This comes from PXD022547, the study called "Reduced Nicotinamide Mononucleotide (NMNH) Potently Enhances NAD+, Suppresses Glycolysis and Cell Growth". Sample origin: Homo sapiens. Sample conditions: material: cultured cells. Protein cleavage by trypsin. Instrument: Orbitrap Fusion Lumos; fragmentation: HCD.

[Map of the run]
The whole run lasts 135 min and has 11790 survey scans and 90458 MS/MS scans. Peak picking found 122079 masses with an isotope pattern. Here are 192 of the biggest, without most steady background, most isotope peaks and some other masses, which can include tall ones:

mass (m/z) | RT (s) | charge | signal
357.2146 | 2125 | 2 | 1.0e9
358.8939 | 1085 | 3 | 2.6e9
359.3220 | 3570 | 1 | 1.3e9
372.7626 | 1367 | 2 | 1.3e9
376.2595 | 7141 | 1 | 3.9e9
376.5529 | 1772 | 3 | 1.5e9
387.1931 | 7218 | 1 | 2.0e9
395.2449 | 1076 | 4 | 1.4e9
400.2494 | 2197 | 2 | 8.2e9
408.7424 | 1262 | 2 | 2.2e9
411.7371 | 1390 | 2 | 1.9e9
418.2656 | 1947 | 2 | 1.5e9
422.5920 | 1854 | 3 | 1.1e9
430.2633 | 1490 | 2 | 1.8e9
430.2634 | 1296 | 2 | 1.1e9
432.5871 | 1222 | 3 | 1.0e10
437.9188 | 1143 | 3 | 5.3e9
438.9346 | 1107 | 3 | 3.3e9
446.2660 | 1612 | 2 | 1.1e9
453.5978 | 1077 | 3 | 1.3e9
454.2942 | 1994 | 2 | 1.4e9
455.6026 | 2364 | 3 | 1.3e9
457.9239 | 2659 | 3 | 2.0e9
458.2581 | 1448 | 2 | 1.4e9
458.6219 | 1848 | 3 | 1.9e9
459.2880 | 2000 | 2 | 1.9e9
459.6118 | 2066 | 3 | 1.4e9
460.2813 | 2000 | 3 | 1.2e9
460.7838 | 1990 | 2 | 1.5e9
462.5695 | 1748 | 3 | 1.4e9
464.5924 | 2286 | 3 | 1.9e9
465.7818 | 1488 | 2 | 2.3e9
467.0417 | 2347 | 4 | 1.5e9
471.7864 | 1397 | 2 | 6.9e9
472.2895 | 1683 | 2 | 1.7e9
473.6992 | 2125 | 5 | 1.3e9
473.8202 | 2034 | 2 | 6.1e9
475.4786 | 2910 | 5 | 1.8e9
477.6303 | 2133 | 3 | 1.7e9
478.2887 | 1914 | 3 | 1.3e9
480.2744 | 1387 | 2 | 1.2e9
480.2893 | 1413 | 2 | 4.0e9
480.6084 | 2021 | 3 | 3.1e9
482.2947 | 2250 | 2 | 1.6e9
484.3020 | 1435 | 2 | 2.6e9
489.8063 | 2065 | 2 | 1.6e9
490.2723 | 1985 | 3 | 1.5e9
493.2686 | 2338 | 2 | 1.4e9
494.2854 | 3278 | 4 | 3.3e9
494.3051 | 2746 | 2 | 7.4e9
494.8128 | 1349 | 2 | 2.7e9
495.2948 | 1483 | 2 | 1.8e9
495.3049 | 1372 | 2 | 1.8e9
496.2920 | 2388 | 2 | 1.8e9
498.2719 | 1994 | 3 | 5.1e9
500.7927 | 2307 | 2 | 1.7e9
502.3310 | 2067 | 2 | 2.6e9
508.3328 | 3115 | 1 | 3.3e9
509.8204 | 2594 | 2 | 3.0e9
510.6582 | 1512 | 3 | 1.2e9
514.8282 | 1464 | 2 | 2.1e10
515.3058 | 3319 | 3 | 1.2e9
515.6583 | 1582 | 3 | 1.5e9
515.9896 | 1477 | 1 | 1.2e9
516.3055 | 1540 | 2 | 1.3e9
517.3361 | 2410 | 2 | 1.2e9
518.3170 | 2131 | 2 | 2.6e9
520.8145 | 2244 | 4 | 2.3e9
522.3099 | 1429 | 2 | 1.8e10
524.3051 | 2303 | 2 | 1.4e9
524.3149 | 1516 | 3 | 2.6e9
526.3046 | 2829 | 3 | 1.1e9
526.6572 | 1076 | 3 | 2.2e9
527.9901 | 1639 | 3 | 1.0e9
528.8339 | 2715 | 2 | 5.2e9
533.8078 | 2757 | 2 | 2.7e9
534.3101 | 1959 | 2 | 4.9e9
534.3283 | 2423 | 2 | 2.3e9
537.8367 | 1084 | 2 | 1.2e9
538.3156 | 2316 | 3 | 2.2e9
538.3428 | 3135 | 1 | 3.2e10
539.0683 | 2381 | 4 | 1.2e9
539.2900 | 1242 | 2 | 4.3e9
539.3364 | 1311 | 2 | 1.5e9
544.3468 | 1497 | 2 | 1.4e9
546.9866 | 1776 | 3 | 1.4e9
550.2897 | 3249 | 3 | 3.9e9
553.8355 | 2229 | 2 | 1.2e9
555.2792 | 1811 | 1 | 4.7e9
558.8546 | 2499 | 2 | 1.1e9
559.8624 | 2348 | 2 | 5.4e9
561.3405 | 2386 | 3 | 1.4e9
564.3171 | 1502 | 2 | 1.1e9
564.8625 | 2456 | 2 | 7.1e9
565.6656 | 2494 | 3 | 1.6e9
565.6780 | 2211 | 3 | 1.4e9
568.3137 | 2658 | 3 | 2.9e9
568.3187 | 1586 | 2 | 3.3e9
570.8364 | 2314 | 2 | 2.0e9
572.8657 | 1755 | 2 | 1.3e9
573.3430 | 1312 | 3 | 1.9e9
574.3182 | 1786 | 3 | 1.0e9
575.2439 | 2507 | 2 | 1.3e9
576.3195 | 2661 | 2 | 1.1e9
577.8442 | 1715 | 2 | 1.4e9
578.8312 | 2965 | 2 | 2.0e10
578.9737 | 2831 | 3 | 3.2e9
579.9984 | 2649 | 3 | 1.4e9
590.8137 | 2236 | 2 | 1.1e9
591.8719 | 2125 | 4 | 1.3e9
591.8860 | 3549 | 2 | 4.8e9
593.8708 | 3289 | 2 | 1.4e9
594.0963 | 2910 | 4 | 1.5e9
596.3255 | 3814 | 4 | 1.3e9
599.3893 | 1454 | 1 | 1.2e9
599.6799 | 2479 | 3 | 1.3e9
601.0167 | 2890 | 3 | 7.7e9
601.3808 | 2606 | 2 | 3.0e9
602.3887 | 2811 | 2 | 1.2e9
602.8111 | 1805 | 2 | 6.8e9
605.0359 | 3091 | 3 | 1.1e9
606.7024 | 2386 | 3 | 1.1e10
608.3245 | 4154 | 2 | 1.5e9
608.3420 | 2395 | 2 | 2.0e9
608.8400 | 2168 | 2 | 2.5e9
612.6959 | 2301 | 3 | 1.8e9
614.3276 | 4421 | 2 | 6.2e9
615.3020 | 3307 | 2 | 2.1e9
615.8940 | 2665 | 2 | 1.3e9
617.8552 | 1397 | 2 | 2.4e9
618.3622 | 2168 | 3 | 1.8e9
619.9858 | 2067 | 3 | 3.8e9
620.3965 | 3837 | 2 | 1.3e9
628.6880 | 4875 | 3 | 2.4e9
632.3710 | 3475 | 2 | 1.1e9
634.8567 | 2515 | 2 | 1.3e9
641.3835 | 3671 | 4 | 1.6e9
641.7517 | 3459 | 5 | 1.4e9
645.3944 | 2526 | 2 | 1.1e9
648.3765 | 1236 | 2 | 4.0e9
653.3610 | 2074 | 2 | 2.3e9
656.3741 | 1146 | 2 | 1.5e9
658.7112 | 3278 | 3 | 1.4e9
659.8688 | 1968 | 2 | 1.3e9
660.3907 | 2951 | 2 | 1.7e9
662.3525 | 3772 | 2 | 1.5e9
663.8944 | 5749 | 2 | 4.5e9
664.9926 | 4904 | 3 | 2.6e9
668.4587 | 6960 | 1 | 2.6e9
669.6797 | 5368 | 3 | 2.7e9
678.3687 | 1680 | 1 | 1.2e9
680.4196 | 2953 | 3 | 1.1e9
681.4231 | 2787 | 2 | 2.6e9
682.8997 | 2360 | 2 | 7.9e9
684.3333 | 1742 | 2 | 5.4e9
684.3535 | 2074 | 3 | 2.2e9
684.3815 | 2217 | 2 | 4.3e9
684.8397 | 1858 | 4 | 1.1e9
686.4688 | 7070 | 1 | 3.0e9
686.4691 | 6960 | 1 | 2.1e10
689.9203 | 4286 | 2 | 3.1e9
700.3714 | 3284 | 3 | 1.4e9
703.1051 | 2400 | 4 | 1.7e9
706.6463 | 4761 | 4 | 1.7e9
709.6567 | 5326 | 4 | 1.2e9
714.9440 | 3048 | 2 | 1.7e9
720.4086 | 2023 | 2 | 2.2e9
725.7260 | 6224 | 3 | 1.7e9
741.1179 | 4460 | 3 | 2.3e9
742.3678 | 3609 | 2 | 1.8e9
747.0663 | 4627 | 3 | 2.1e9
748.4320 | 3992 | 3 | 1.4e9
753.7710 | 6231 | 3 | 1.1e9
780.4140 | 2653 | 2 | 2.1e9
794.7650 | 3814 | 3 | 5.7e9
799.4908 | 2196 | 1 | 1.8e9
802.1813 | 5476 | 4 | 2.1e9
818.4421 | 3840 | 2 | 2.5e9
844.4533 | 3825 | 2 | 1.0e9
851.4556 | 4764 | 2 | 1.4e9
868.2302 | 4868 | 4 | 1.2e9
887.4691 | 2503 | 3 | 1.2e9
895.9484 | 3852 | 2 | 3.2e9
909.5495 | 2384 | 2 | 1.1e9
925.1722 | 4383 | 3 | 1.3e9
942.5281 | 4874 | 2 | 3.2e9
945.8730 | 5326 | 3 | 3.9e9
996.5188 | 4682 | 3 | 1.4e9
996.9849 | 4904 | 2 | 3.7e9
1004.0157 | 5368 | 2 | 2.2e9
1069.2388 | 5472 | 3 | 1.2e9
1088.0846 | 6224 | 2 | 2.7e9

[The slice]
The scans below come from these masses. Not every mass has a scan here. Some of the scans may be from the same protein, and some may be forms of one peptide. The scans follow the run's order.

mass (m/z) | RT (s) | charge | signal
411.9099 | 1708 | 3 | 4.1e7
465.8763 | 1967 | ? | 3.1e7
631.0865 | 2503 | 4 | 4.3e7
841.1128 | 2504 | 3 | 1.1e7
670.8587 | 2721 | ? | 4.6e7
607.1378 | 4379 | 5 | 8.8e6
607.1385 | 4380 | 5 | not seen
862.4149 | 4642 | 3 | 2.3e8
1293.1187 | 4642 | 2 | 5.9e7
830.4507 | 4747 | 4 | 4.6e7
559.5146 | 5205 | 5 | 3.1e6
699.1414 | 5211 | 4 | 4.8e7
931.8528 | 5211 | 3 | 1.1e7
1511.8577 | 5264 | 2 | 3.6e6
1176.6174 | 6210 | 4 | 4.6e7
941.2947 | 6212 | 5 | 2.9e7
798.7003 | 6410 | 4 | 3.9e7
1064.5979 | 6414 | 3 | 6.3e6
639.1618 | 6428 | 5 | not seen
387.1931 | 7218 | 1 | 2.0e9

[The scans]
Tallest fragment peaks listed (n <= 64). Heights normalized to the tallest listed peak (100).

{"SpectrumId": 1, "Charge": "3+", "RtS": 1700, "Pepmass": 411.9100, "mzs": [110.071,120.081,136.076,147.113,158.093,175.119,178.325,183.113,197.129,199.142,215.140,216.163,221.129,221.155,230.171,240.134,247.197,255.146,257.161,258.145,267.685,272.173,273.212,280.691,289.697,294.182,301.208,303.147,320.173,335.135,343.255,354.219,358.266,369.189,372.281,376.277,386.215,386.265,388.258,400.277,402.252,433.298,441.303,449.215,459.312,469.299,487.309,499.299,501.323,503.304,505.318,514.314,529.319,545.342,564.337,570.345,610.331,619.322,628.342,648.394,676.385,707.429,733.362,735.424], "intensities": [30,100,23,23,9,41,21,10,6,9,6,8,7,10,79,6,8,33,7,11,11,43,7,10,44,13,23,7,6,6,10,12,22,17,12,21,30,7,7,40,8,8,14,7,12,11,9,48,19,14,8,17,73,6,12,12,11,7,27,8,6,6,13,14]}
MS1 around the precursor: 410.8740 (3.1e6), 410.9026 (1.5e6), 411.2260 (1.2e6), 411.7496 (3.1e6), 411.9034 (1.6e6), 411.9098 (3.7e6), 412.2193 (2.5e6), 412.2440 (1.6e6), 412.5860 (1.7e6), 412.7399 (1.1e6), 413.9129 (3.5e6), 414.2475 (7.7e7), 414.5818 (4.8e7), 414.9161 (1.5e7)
Shortlist:
- [TMT6plex]-KTFEINPR	more likely than not
- K[TMT6plex]TFEINPR	less likely
The fragments leave the site open.
Source protein: Endoplasmin (HSP90B1, P14625) (or a close relative)
Peak assignments, taking the likeliest candidate: 120.081: immonium F, 230.171: intact tag, 499.299: y4+, 272.173: y2+, 175.119: y1+, 255.146: y2-NH3+, 386.215: y3+, 628.342: y5+, 358.266: b1+, 369.189: y3-NH3+, 735.424: b4+, 441.303: b2-H2O+, 459.312: b2+, 610.331: y5-H2O+, 221.155: b2-H2O++, 158.093: y1-NH3+, 707.429: a4+

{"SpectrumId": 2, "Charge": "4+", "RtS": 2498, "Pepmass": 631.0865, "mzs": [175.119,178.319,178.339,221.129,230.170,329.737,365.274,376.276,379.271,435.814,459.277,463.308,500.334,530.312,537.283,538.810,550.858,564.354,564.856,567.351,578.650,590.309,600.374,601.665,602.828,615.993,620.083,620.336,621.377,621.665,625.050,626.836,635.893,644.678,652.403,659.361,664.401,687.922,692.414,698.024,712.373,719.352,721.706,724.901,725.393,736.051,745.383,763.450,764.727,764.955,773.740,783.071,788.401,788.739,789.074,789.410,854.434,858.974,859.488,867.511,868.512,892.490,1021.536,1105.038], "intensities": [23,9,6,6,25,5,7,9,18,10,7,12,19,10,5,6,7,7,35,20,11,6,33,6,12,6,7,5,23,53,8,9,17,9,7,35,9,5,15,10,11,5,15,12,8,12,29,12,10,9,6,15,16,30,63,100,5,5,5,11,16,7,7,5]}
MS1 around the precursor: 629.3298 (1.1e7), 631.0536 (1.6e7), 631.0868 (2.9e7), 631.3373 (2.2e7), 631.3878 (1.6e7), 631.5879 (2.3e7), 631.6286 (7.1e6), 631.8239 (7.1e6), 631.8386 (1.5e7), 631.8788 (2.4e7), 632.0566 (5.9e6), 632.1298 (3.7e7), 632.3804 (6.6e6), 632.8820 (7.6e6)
Shortlist:
- [TMT6plex]-TQAEEREMIQK[TMT6plex]EC[Carbamidomethyl]AAIR	almost certain
Source protein: AP-1 complex subunit gamma-1 (AP1G1, O43747)
Peak assignments: 789.410: y11++, 621.665: y13+++, 659.361: b4+, 745.383: b15+++, 230.170: intact tag, 175.119: y1+, 788.401: b5+, 783.071: b16+++, 721.706: b14+++, 724.901: y10++, 578.650: y12+++, 530.312: b3+, 698.024: b13+++, 644.678: b12+++, 626.836: parent-NH3++++, 459.277: b2+, 538.810: y7++, 590.309: y5+, 601.665: b11+++, 719.352: y6+, 537.283: b7++

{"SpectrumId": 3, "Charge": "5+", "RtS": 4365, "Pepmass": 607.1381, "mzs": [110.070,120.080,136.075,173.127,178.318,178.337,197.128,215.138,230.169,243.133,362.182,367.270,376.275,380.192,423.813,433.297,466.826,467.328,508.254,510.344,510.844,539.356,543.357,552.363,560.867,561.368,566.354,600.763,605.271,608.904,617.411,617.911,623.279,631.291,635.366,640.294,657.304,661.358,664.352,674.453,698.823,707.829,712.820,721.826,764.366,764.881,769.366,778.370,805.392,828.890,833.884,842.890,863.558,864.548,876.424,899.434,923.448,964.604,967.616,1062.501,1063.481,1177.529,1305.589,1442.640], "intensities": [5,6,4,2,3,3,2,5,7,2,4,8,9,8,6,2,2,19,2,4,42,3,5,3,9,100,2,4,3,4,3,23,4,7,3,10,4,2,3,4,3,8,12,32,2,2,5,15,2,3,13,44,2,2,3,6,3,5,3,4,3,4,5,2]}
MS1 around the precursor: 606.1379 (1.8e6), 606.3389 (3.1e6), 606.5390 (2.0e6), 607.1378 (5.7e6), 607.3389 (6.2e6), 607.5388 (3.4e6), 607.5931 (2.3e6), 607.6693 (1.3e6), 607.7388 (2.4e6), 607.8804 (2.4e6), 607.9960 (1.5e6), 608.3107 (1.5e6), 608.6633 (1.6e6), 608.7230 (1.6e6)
Shortlist:
- EIHQDWANREYIEIITSSIK[TMT6plex]K[TMT6plex]	almost certain
Source protein: Protein BRICK1 (BRK1, Q8WUW1)
Peak assignments: 561.368: y6++, 842.890: b13++, 510.844: y5++, 721.826: b11++, 617.911: y7++, 467.328: y4++, 778.370: b12++, 833.884: b13-H2O++, 712.820: b11-H2O++, 640.294: b10++, 376.275: y1+, 367.270: y2++, 380.192: b3+, 230.169: intact tag, 631.291: b10-H2O++, 423.813: y3++, 899.434: b14++, 769.366: b12-H2O++, 110.070: immonium H, 215.138: a2+, 136.075: immonium Y, 674.453: y8++, 608.904: y7-H2O++, 623.279: b5+, 362.182: b3-H2O+, 552.363: y6-H2O++, 605.271: b5-H2O+, 508.254: b4+, 1442.640: b11+, 243.133: b2+

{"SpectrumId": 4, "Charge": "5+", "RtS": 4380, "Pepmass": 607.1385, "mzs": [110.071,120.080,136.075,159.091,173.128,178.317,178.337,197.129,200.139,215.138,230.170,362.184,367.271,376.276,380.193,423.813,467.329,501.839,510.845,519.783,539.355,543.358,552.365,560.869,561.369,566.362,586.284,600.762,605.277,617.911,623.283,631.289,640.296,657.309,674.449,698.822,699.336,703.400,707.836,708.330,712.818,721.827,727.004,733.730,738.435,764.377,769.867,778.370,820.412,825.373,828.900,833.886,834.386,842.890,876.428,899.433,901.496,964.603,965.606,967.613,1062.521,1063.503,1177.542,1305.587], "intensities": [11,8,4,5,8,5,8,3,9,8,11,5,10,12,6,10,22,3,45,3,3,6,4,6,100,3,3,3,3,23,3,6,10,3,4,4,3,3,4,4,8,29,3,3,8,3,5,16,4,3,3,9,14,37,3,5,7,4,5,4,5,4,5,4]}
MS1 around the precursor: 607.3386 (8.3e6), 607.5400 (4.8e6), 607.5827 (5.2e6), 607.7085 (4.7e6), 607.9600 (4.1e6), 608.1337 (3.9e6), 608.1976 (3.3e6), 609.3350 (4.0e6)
The same precursor as scan 3 and at about the same time. Shared peaks include scan 3's y1+, y2++, y3++, y4++, y5++, y6++, y7++ and y8++.
Shortlist:
- EIHQDWANREYIEIITSSIK[TMT6plex]K[TMT6plex]	almost certain
Source protein: Protein BRICK1 (BRK1, Q8WUW1)
Peak assignments: 561.369: y6++, 510.845: y5++, 842.890: b13++, 721.827: b11++, 617.911: y7++, 467.329: y4++, 778.370: b12++, 834.386: b13-H2O++ iso1, 376.276: y1+, 230.170: intact tag, 110.071: immonium H, 640.296: b10++, 367.271: y2++, 423.813: y3++, 833.886: b13-H2O++, 712.818: b11-H2O++, 215.138: a2+, 380.193: b3+, 631.289: b10-H2O++, 159.091: immonium W, 899.433: b14++, 362.184: b3-H2O+, 136.075: immonium Y, 552.365: y6-H2O++, 674.449: y8++, 501.839: y5-H2O++, 623.283: b5+

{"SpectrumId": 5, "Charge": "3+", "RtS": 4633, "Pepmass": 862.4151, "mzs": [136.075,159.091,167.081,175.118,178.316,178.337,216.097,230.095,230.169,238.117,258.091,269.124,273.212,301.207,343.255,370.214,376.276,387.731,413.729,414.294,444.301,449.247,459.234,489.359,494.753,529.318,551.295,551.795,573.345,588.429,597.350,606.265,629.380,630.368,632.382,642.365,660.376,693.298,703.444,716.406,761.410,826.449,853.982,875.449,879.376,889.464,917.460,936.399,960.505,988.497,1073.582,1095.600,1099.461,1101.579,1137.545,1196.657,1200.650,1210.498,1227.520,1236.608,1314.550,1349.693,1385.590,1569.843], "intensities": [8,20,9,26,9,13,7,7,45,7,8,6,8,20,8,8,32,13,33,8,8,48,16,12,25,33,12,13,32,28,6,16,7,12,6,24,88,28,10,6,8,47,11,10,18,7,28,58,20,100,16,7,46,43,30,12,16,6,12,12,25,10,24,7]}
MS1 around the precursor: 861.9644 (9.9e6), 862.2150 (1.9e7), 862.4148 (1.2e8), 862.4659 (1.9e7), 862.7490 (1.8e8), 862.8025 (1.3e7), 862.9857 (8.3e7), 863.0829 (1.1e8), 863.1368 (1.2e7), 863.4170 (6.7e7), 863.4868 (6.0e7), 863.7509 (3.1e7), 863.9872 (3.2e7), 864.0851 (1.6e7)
Shortlist:
- [TMT6plex]-LTESPC[Carbamidomethyl]ALVASQYGWSGNMER	almost certain
Source protein: Endoplasmin (HSP90B1, P14625)
Peak assignments: 988.497: b7+, 660.376: b4+, 936.399: y8+, 1099.461: y9+, 230.169: intact tag, 1101.579: b8+, 573.345: b3+, 917.460: b6+, 693.298: y6+, 175.118: y1+, 1314.550: y11+, 642.365: b4-H2O+, 1385.590: y12+, 159.091: immonium W, 960.505: a7+, 879.376: y7+, 1073.582: a8+, 1200.650: b9+, 606.265: y5+, 1227.520: y10+, 444.301: b2+, 258.091: PC[Carbamidomethyl] internal, 136.075: immonium Y, 343.255: b1+, 216.097: SQ internal, 230.095: PC[Carbamidomethyl]-CO internal, 889.464: a6+, 632.382: a4+, 1210.498: y10-NH3+
Likely interfering peptide: [TMT6plex]-ALDTMNFDVIK[TMT6plex] (2+), giving 376.276: y1+, 414.294: b2+, 489.359: y2+, 529.318: b3+, 588.429: y3+, 630.368: b4+, 761.410: b5+, 875.449: b6+, 1095.600: y7+, 1137.545: b8+, 1196.657: y8+, 1236.608: b9+, 1349.693: b10+

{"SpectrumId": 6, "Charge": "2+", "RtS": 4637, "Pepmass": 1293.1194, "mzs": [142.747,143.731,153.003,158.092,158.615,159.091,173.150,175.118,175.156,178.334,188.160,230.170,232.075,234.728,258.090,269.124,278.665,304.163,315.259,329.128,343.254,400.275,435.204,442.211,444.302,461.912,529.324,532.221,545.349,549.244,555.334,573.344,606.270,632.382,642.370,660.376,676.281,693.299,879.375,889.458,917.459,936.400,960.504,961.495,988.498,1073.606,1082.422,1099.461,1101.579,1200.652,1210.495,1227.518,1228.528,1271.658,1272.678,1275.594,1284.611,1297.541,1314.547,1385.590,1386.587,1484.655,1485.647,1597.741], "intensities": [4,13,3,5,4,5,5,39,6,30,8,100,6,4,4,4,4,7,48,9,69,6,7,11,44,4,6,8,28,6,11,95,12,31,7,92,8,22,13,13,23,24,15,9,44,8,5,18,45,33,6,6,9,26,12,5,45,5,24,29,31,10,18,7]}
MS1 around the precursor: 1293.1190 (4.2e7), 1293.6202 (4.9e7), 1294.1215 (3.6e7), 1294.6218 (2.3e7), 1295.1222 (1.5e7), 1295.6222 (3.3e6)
Same neutral mass as scan 5, in a different charge state and at about the same time. The peaks in common include scan 5's y5+, y6+, y7+, y8+, y9+, y10+, y11+ and y12+.
Shortlist:
- [TMT6plex]-LTESPC[Carbamidomethyl]ALVASQYGWSGNMER	almost certain
Source protein: Endoplasmin (HSP90B1, P14625)
Peak assignments: 230.170: intact tag, 573.344: b3+, 660.376: b4+, 343.254: b1+, 315.259: a1+, 1101.579: b8+, 1284.611: parent-NH3++, 988.498: b7+, 444.302: b2+, 175.118: y1+, 1200.652: b9+, 632.382: a4+, 1386.587: y12+ iso1, 1385.590: y12+, 545.349: a3+, 936.400: y8+, 1314.547: y11+, 917.459: b6+, 693.299: y6+, 1099.461: y9+, 1485.647: y13+ iso1, 960.504: a7+, 879.375: y7+, 606.270: y5+, 442.211: PC[Carbamidomethyl]AL internal, 555.334: b3-H2O+, 1484.655: y13+, 329.128: PC[Carbamidomethyl]A internal, 1228.528: y10+ iso1, 532.221: y4-NH3+, 435.204: y3+, 1597.741: y14+, 304.163: y2+, 642.370: b4-H2O+, 232.075: C[Carbamidomethyl]A internal, 1227.518: y10+, 549.244: y4+, 1210.495: y10-NH3+, 158.092: y1-NH3+, 159.091: immonium W, 258.090: PC[Carbamidomethyl] internal

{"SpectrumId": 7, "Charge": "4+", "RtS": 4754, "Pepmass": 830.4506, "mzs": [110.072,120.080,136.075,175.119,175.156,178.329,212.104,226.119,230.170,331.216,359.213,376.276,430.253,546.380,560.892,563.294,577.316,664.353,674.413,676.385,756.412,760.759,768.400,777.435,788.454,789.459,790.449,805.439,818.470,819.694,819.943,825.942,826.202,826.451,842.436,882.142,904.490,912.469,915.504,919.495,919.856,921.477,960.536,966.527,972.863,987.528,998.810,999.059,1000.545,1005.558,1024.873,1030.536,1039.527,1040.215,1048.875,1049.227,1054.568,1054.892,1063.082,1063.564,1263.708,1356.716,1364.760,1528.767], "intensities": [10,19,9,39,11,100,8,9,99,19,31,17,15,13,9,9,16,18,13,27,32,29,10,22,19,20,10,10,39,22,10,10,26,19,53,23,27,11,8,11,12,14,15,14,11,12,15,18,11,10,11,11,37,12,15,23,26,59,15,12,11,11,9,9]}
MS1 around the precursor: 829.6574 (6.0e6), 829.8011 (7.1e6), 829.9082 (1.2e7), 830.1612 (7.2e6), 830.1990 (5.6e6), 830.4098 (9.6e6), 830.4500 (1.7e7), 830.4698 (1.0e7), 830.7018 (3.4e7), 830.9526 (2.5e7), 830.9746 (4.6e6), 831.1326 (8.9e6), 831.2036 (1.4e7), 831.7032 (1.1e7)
Shortlist:
- [TMT6plex]-EAFSLFDK[TMT6plex]DGDGTITTK[TMT6plex]ELGTVMR	almost certain
Source protein: Calmodulin-1 (CALM1, P0DP23)
Peak assignments: 230.170: intact tag, 842.436: b11++, 175.119: y1+, 818.470: y13++, 1039.527: b7+, 756.412: b9++, 359.213: b1+, 760.759: y17+++, 676.385: y6+, 904.490: y15++, 826.202: parent-NH3++++, 777.435: b5+, 331.216: a1+, 826.451: parent-NH3++++ iso1, 120.080: immonium F, 664.353: b4+, 577.316: b3+, 430.253: b2+, 921.477: b13++, 987.528: y23+++, 1263.708: y9+, 919.495: b19+++, 912.469: b13-H2O++, 805.439: y7+, 825.942: parent-H2O++++, 563.294: y5+, 1364.760: y10+

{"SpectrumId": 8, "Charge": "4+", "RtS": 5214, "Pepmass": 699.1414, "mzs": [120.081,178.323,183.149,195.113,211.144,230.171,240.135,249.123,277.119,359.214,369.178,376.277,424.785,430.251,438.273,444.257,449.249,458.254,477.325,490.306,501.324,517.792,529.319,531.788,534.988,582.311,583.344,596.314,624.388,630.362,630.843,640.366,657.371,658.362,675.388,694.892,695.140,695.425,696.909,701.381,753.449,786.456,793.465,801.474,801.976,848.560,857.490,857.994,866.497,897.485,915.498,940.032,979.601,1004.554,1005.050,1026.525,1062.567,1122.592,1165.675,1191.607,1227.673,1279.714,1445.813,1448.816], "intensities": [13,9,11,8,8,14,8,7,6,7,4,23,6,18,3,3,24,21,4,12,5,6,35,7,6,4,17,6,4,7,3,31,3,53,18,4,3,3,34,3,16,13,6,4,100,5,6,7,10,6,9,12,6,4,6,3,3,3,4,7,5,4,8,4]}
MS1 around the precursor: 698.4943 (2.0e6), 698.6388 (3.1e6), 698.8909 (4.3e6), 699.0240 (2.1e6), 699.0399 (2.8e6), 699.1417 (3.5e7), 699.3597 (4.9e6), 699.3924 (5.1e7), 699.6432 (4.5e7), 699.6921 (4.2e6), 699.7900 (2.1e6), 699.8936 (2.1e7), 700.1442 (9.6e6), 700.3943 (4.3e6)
Shortlist:
- EAVEK[TMT6plex]EFEPLLNWMK[TMT6plex]DK[TMT6plex]	almost certain
Source protein: Endoplasmin (HSP90B1, P14625)
Peak assignments: 801.976: y9++, 696.909: y7++, 640.366: y6++, 449.249: b6-H2O++, 376.277: y1+, 458.254: b6++, 675.388: WMK[TMT6plex] internal, 583.344: y5++, 753.449: y8++, 230.171: intact tag, 786.456: b5+, 120.081: immonium F, 490.306: y4++, 940.032: y11++, 183.149: PL-CO internal, 866.497: y10++, 915.498: b6+, 211.144: PL internal, 1191.607: b8+, 857.994: y10-H2O++ iso1, 249.123: EF-CO internal, 531.788: b7++, 277.119: EF internal, 897.485: b6-H2O+, 534.988: y9+++, 424.785: y3++, 979.601: y4+, 857.490: y10-H2O++, 1005.050: y12++ iso1, 596.314: b8++, 793.465: y9-NH3++, 848.560: y3+, 1004.554: y12++, 1165.675: y5+, 694.892: parent-NH3++++, 1279.714: y6+, 1062.567: b7+, 695.140: parent-NH3++++ iso1, 438.273: PLLN internal, 701.381: b10++

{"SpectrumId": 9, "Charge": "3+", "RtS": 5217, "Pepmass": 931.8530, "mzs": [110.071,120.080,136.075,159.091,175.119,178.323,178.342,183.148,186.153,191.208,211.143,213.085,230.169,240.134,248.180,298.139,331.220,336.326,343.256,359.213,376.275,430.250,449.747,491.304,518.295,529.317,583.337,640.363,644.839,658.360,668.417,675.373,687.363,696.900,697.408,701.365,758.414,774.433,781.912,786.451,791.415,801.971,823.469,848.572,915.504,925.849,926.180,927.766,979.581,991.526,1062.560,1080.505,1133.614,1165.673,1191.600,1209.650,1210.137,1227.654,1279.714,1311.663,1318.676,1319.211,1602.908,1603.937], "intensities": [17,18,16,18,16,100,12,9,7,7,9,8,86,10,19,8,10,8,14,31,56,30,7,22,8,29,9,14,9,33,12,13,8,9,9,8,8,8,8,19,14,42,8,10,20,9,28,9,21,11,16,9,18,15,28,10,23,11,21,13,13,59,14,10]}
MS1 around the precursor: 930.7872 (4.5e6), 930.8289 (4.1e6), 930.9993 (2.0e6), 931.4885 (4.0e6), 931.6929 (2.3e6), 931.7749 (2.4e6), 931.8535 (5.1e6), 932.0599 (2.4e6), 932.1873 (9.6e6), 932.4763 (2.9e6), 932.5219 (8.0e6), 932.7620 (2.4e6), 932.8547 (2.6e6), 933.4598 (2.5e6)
Same neutral mass as scan 8, in a different charge state and at about the same time. Recurring here: scan 8's y3+, y4+, y5+, y5++, y6+, y6++, y7++ and y9++.
Shortlist:
- EAVEK[TMT6plex]EFEPLLNWMK[TMT6plex]DK[TMT6plex]	almost certain
Source protein: Endoplasmin (HSP90B1, P14625)
Peak assignments: 230.169: intact tag, 376.275: y1+, 801.971: y9++, 1191.600: b8+, 926.180: parent-NH3+++, 491.304: y2+, 979.581: y4+, 1279.714: y6+, 915.504: b6+, 786.451: b5+, 159.091: immonium W, 120.080: immonium F, 1062.560: b7+, 1165.673: y5+, 1602.908: y9+, 640.363: y6++, 1209.650: b16++, 848.572: y3+, 583.337: y5++, 697.408: y7++ iso1, 925.849: parent-H2O+++, 644.839: b9++, 696.900: y7++, 701.365: b10++, 449.747: b6-NH3++

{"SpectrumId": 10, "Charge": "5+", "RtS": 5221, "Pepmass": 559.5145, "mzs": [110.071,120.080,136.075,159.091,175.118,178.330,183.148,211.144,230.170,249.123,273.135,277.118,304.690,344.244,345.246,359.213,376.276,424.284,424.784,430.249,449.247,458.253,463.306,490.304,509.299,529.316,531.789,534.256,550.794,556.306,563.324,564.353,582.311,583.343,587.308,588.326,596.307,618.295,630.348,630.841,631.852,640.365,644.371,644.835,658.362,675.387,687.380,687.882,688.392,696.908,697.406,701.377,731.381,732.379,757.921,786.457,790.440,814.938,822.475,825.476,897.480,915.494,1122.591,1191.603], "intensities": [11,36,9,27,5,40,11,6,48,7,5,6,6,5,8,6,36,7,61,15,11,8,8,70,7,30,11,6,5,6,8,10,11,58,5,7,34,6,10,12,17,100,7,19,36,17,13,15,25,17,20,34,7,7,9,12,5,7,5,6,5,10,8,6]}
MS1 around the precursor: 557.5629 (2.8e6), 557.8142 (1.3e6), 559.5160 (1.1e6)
The same neutral mass as scan 8, at another charge and at about the same time. The peaks in common include scan 8's b8++, b10++, y1+, y3++, y4++, y5++, y6++ and y7++.
Shortlist:
- EAVEK[TMT6plex]EFEPLLNWMK[TMT6plex]DK[TMT6plex]	almost certain
Source protein: Endoplasmin (HSP90B1, P14625)
Peak assignments: 640.365: y6++, 490.304: y4++, 424.784: y3++, 583.343: y5++, 230.170: intact tag, 376.276: y1+, 120.080: immonium F, 701.377: b10++, 596.307: b8++, 159.091: immonium W, 688.392: y7-NH3++, 697.406: y7++ iso1, 644.835: b9++, 696.908: y7++, 631.852: y6-NH3++, 675.387: WMK[TMT6plex] internal, 786.457: b5+, 531.789: b7++, 449.247: b6-H2O++, 183.148: PL-CO internal, 915.494: b6+, 757.921: b11++, 458.253: b6++, 814.938: b12++, 249.123: EF-CO internal, 211.144: PL internal, 1191.603: b8+, 277.118: EF internal, 587.308: b8-H2O++, 897.480: b6-H2O+

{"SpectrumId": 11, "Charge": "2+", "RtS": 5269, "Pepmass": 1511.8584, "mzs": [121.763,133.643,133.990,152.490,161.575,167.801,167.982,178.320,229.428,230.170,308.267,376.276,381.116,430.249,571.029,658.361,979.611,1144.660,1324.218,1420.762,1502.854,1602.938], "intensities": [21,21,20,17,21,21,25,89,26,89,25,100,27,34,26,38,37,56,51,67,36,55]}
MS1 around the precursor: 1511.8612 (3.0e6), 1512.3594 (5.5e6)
Against scan 9, this peptide measures about 229.17 Da heavier. Shared peaks include scan 9's y1+ and y9+. Moved by the same mass, divided by the ion's charge: scan 9's b6+ to 1144.660, b8+ to 1420.762, b16++ to 1324.218.
Shortlist:
- [TMT6plex]-EAVEK[TMT6plex]EFEPLLNWMK[TMT6plex]DK[TMT6plex]	highly likely
Source protein: Endoplasmin (HSP90B1, P14625)
Peak assignments: 376.276: y1+, 230.170: intact tag, 1420.762: b8+, 1144.660: b6+, 1602.938: y9+, 1324.218: b16++, 658.361: b4+, 979.611: y4+, 1502.854: parent-H2O++, 430.249: b2+

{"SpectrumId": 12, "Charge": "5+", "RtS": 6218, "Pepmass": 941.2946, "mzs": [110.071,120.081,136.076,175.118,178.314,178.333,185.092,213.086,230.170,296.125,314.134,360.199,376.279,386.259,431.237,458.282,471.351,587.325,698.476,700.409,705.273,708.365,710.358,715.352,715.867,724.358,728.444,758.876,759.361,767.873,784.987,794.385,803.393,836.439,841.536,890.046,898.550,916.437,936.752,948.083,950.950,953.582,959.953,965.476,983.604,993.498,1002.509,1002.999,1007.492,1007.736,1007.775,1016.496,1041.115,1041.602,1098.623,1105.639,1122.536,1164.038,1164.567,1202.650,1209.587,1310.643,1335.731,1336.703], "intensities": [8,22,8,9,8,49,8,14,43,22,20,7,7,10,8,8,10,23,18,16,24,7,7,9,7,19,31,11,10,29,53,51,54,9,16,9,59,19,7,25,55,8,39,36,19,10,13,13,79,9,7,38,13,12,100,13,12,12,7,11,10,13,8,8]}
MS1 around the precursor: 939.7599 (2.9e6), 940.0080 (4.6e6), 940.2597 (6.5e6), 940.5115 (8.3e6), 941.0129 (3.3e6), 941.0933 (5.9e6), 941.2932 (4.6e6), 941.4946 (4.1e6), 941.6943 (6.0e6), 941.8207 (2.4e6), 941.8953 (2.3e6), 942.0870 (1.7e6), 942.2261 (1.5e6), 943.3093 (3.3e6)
Shortlist:
- [TMT6plex]-IDSYQEPFTHSAPESIPDTFEDAVNILK[TMT6plex]PSTIIGVAGAGR picked at isotope +1	almost certain
Source protein: NAD-dependent malic enzyme, mitochondrial (ME2, P23368)
Peak assignments: 1098.623: y12+, 1007.492: b16-H2O++, 898.550: y16++, 950.950: b15-H2O++, 803.393: b12++, 784.987: y14++, 794.385: b12-H2O++, 230.170: intact tag, 959.953: b15++, 1016.496: b16++, 965.476: b6+, 728.444: y13++, 767.873: b11++, 948.083: y17++, 705.273: PDTFED internal, 587.325: y7+, 296.125: PES-H2O internal, 120.081: immonium F, 314.134: PES internal, 916.437: b14++, 724.358: b10++, 983.604: y18++, 698.476: NILK[TMT6plex] internal, 841.536: y15++, 700.409: y8+, 213.086: PD internal, 1041.115: y19++, 1105.639: y20++, 1310.643: b9+, 1122.536: b18++, 759.361: b11-NH3++, 471.351: LK[TMT6plex] internal, 1209.587: b8+, 715.352: b10-H2O++, 836.439: b5+, 175.118: y1+, 890.046: y16-NH3++, 1335.731: y24++, 431.237: y5+, 136.076: immonium Y, 458.282: b2+, 185.092: PS internal, 110.071: immonium H, 360.199: y4+

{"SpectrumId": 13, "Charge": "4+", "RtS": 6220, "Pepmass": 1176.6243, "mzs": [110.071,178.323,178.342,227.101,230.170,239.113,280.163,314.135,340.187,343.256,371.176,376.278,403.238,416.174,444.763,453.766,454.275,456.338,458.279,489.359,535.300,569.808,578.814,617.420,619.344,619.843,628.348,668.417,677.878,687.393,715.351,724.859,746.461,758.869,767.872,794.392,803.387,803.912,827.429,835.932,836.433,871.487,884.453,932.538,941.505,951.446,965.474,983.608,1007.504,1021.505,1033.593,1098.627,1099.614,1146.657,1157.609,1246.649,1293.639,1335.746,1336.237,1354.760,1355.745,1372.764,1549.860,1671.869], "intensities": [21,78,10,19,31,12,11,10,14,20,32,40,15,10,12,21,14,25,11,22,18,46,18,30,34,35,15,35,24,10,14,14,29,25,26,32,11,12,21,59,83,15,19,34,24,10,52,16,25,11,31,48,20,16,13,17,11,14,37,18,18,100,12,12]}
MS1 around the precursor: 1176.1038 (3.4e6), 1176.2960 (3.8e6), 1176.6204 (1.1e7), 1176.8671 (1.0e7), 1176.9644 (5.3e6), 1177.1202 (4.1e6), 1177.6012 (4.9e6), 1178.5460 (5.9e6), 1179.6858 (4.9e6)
Shortlist:
- [TMT6plex]-IDSYQEPFTHSAPESIPDTFEDAVNILK[TMT6plex]PSTIIGVAGAGR picked at isotope +2	about even
Source protein: NAD-dependent malic enzyme, mitochondrial (ME2, P23368), if the peptide is right
Peak assignments: 836.433: b5+, 965.474: b6+, 1098.627: y12+, 1336.237: y24++ iso1, 794.392: b12-H2O++, 230.170: intact tag, 767.872: b11++, 1007.504: b16-H2O++, 758.869: b11-H2O++, 110.071: immonium H, 343.256: b1+, 983.608: y18++, 715.351: b10-H2O++, 1335.746: y24++, 1293.639: b9-NH3+, 458.279: b2+, 803.387: b12++, 314.135: PES internal, 951.446: b15-NH3++

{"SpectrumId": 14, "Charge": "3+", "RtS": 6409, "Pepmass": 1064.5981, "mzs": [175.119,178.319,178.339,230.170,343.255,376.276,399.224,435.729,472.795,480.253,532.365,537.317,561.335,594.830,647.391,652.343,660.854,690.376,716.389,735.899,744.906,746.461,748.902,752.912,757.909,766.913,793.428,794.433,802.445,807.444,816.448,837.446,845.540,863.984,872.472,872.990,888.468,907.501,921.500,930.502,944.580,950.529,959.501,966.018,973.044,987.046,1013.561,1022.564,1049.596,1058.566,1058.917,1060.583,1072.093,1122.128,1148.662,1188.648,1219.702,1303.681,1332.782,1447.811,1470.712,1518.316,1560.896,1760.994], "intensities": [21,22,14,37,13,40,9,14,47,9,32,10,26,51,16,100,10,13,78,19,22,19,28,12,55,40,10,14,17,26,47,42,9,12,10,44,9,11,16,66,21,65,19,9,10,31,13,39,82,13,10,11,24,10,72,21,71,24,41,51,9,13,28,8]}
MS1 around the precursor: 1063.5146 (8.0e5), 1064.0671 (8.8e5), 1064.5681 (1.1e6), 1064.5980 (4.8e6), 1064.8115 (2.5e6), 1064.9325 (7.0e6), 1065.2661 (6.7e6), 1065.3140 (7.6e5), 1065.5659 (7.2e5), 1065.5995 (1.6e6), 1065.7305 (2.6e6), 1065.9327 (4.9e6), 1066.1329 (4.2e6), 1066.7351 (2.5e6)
Shortlist:
- IK[TMT6plex]EDEDDK[TMT6plex]TVLDLAVVLFETATLR	almost certain
Source protein: Endoplasmin (HSP90B1, P14625)
Peak assignments: 1049.596: y9+, 716.389: b8++, 1148.662: y10+, 1219.702: y11+, 930.502: b12++, 950.529: y8+, 757.909: b9-H2O++, 1447.811: y13+, 816.448: b10++, 872.990: b11++, 837.446: y7+, 1332.782: y12+, 766.913: b9++, 1022.564: b14++, 230.170: intact tag, 987.046: b13++, 1560.896: y14+, 561.335: y5+, 807.444: b10-H2O++, 1072.093: b15++, 175.119: y1+, 921.500: b12-H2O++, 1013.561: b14-H2O++, 690.376: y6+, 863.984: b11-H2O++, 1058.917: parent-NH3+++, 399.224: DLAV internal

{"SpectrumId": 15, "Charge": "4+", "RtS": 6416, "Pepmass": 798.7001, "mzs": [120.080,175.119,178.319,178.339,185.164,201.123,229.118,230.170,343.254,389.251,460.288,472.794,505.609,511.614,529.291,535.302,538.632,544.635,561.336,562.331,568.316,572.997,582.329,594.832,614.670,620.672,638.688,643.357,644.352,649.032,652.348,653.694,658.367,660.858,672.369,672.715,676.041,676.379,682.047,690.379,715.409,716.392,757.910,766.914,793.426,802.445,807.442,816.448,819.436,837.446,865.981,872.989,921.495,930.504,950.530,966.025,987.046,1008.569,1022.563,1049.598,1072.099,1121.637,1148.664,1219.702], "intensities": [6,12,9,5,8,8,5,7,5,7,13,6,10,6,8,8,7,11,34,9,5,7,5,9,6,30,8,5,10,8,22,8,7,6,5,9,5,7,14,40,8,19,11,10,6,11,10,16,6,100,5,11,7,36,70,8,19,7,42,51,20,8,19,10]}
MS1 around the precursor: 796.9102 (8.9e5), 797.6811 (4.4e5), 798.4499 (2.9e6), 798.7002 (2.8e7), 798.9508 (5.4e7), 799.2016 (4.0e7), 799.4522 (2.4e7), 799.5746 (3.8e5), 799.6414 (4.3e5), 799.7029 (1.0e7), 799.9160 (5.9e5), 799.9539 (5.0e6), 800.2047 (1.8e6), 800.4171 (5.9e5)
The same neutral mass as scan 14, at another charge and at about the same time. The peaks in common include scan 14's y1+, y5+, y6+, y7+, y8+, y9+, y10+ and y11+.
Shortlist:
- IK[TMT6plex]EDEDDK[TMT6plex]TVLDLAVVLFETATLR	almost certain
Source protein: Endoplasmin (HSP90B1, P14625)
Peak assignments: 837.446: y7+, 950.530: y8+, 1049.598: y9+, 1022.563: b14++, 690.379: y6+, 930.504: b12++, 561.336: y5+, 620.672: b12+++, 1072.099: b15++, 1148.664: y10+, 716.392: b8++, 987.046: b13++, 816.448: b10++, 682.047: b14+++, 460.288: y4+, 175.119: y1+, 544.635: b10+++, 872.989: b11++, 757.910: b9-H2O++, 807.442: b10-H2O++, 1219.702: y11+, 766.914: b9++, 201.123: TV internal, 1121.637: b16++, 389.251: y3+, 921.495: b12-H2O++, 658.367: b13+++, 230.170: intact tag, 120.080: immonium F, 511.614: b9+++, 819.436: y7-H2O+, 229.118: LD internal, 582.329: b11+++, 672.369: y6-H2O+

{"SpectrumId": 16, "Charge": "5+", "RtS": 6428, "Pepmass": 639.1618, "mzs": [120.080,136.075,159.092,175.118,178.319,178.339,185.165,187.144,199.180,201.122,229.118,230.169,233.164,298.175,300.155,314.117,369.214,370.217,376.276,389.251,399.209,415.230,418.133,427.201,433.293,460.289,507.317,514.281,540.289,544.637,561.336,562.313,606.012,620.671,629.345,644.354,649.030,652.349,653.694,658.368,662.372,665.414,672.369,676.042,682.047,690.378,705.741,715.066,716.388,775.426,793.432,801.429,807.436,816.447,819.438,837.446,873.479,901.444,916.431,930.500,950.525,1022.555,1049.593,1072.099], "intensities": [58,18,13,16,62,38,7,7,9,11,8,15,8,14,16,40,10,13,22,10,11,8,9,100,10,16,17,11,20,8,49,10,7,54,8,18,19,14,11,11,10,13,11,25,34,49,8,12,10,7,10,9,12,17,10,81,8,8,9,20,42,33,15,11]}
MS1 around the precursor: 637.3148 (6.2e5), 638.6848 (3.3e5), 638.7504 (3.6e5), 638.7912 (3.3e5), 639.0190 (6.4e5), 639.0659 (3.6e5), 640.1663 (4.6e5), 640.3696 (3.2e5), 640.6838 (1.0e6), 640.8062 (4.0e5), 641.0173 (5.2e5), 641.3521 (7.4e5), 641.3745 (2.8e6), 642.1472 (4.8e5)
The same neutral mass as scan 14, in a different charge state and at about the same time. The peaks in common include scan 14's b14++, b15++, y1+, y5+, y6+, y7+, y8+ and y9+.
Shortlist:
- IK[TMT6plex]EDEDDK[TMT6plex]TVLDLAVVLFETATLR	almost certain
Source protein: Endoplasmin (HSP90B1, P14625)
Peak assignments: 837.446: y7+, 120.080: immonium F, 620.671: b12+++, 561.336: y5+, 690.378: y6+, 950.525: y8+, 682.047: b14+++, 1022.555: b14++, 930.500: b12++, 816.447: b10++, 460.289: y4+, 175.118: y1+, 300.155: DLA internal, 230.169: intact tag, 1049.593: y9+, 715.066: b15+++, 807.436: b10-H2O++, 672.369: y6-H2O+, 1072.099: b15++, 201.122: TV internal, 658.368: b13+++, 819.438: y7-H2O+, 389.251: y3+, 716.388: b8++, 229.118: LD internal, 544.637: b10+++

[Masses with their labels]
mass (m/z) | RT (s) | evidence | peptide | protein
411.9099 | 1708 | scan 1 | [TMT6plex]-KTFEINPR (site uncertain) | HSP90B1 (or a close relative)
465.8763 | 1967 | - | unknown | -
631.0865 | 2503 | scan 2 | [TMT6plex]-TQAEEREMIQK[TMT6plex]EC[Carbamidomethyl]AAIR | AP1G1
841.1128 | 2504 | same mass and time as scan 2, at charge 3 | [TMT6plex]-TQAEEREMIQK[TMT6plex]EC[Carbamidomethyl]AAIR | AP1G1
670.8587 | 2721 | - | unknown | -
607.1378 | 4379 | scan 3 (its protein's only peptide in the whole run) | EIHQDWANREYIEIITSSIK[TMT6plex]K[TMT6plex] | BRK1 (rests on one peptide)
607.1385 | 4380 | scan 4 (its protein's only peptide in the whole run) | EIHQDWANREYIEIITSSIK[TMT6plex]K[TMT6plex] | BRK1 (rests on one peptide)
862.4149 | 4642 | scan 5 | [TMT6plex]-LTESPC[Carbamidomethyl]ALVASQYGWSGNMER | HSP90B1
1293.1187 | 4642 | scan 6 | [TMT6plex]-LTESPC[Carbamidomethyl]ALVASQYGWSGNMER | HSP90B1
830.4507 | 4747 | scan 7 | [TMT6plex]-EAFSLFDK[TMT6plex]DGDGTITTK[TMT6plex]ELGTVMR | CALM1
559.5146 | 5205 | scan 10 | EAVEK[TMT6plex]EFEPLLNWMK[TMT6plex]DK[TMT6plex] | HSP90B1
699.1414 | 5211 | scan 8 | EAVEK[TMT6plex]EFEPLLNWMK[TMT6plex]DK[TMT6plex] | HSP90B1
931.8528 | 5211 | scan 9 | EAVEK[TMT6plex]EFEPLLNWMK[TMT6plex]DK[TMT6plex] | HSP90B1
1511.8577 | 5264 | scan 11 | [TMT6plex]-EAVEK[TMT6plex]EFEPLLNWMK[TMT6plex]DK[TMT6plex] | HSP90B1
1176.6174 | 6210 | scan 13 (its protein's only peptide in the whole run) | [TMT6plex]-IDSYQEPFTHSAPESIPDTFEDAVNILK[TMT6plex]PSTIIGVAGAGR picked at isotope +2 (uncertain) | ME2, if the peptide is right (rests on one peptide)
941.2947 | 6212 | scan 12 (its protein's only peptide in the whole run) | [TMT6plex]-IDSYQEPFTHSAPESIPDTFEDAVNILK[TMT6plex]PSTIIGVAGAGR picked at isotope +1 | ME2 (rests on one peptide)
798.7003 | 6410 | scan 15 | IK[TMT6plex]EDEDDK[TMT6plex]TVLDLAVVLFETATLR | HSP90B1
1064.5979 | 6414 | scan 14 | IK[TMT6plex]EDEDDK[TMT6plex]TVLDLAVVLFETATLR | HSP90B1
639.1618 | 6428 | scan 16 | IK[TMT6plex]EDEDDK[TMT6plex]TVLDLAVVLFETATLR | HSP90B1
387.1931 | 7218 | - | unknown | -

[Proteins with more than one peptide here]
- Scans 1, 5, 6, 8, 9, 10, 11, 14, 15 and 16: 4 peptides of Endoplasmin (HSP90B1, P14625). These scans cover residues 609-625, 640-660, 683-690 and 701-724 of its 803 residues. 1 of the peptides could also come from a close relative.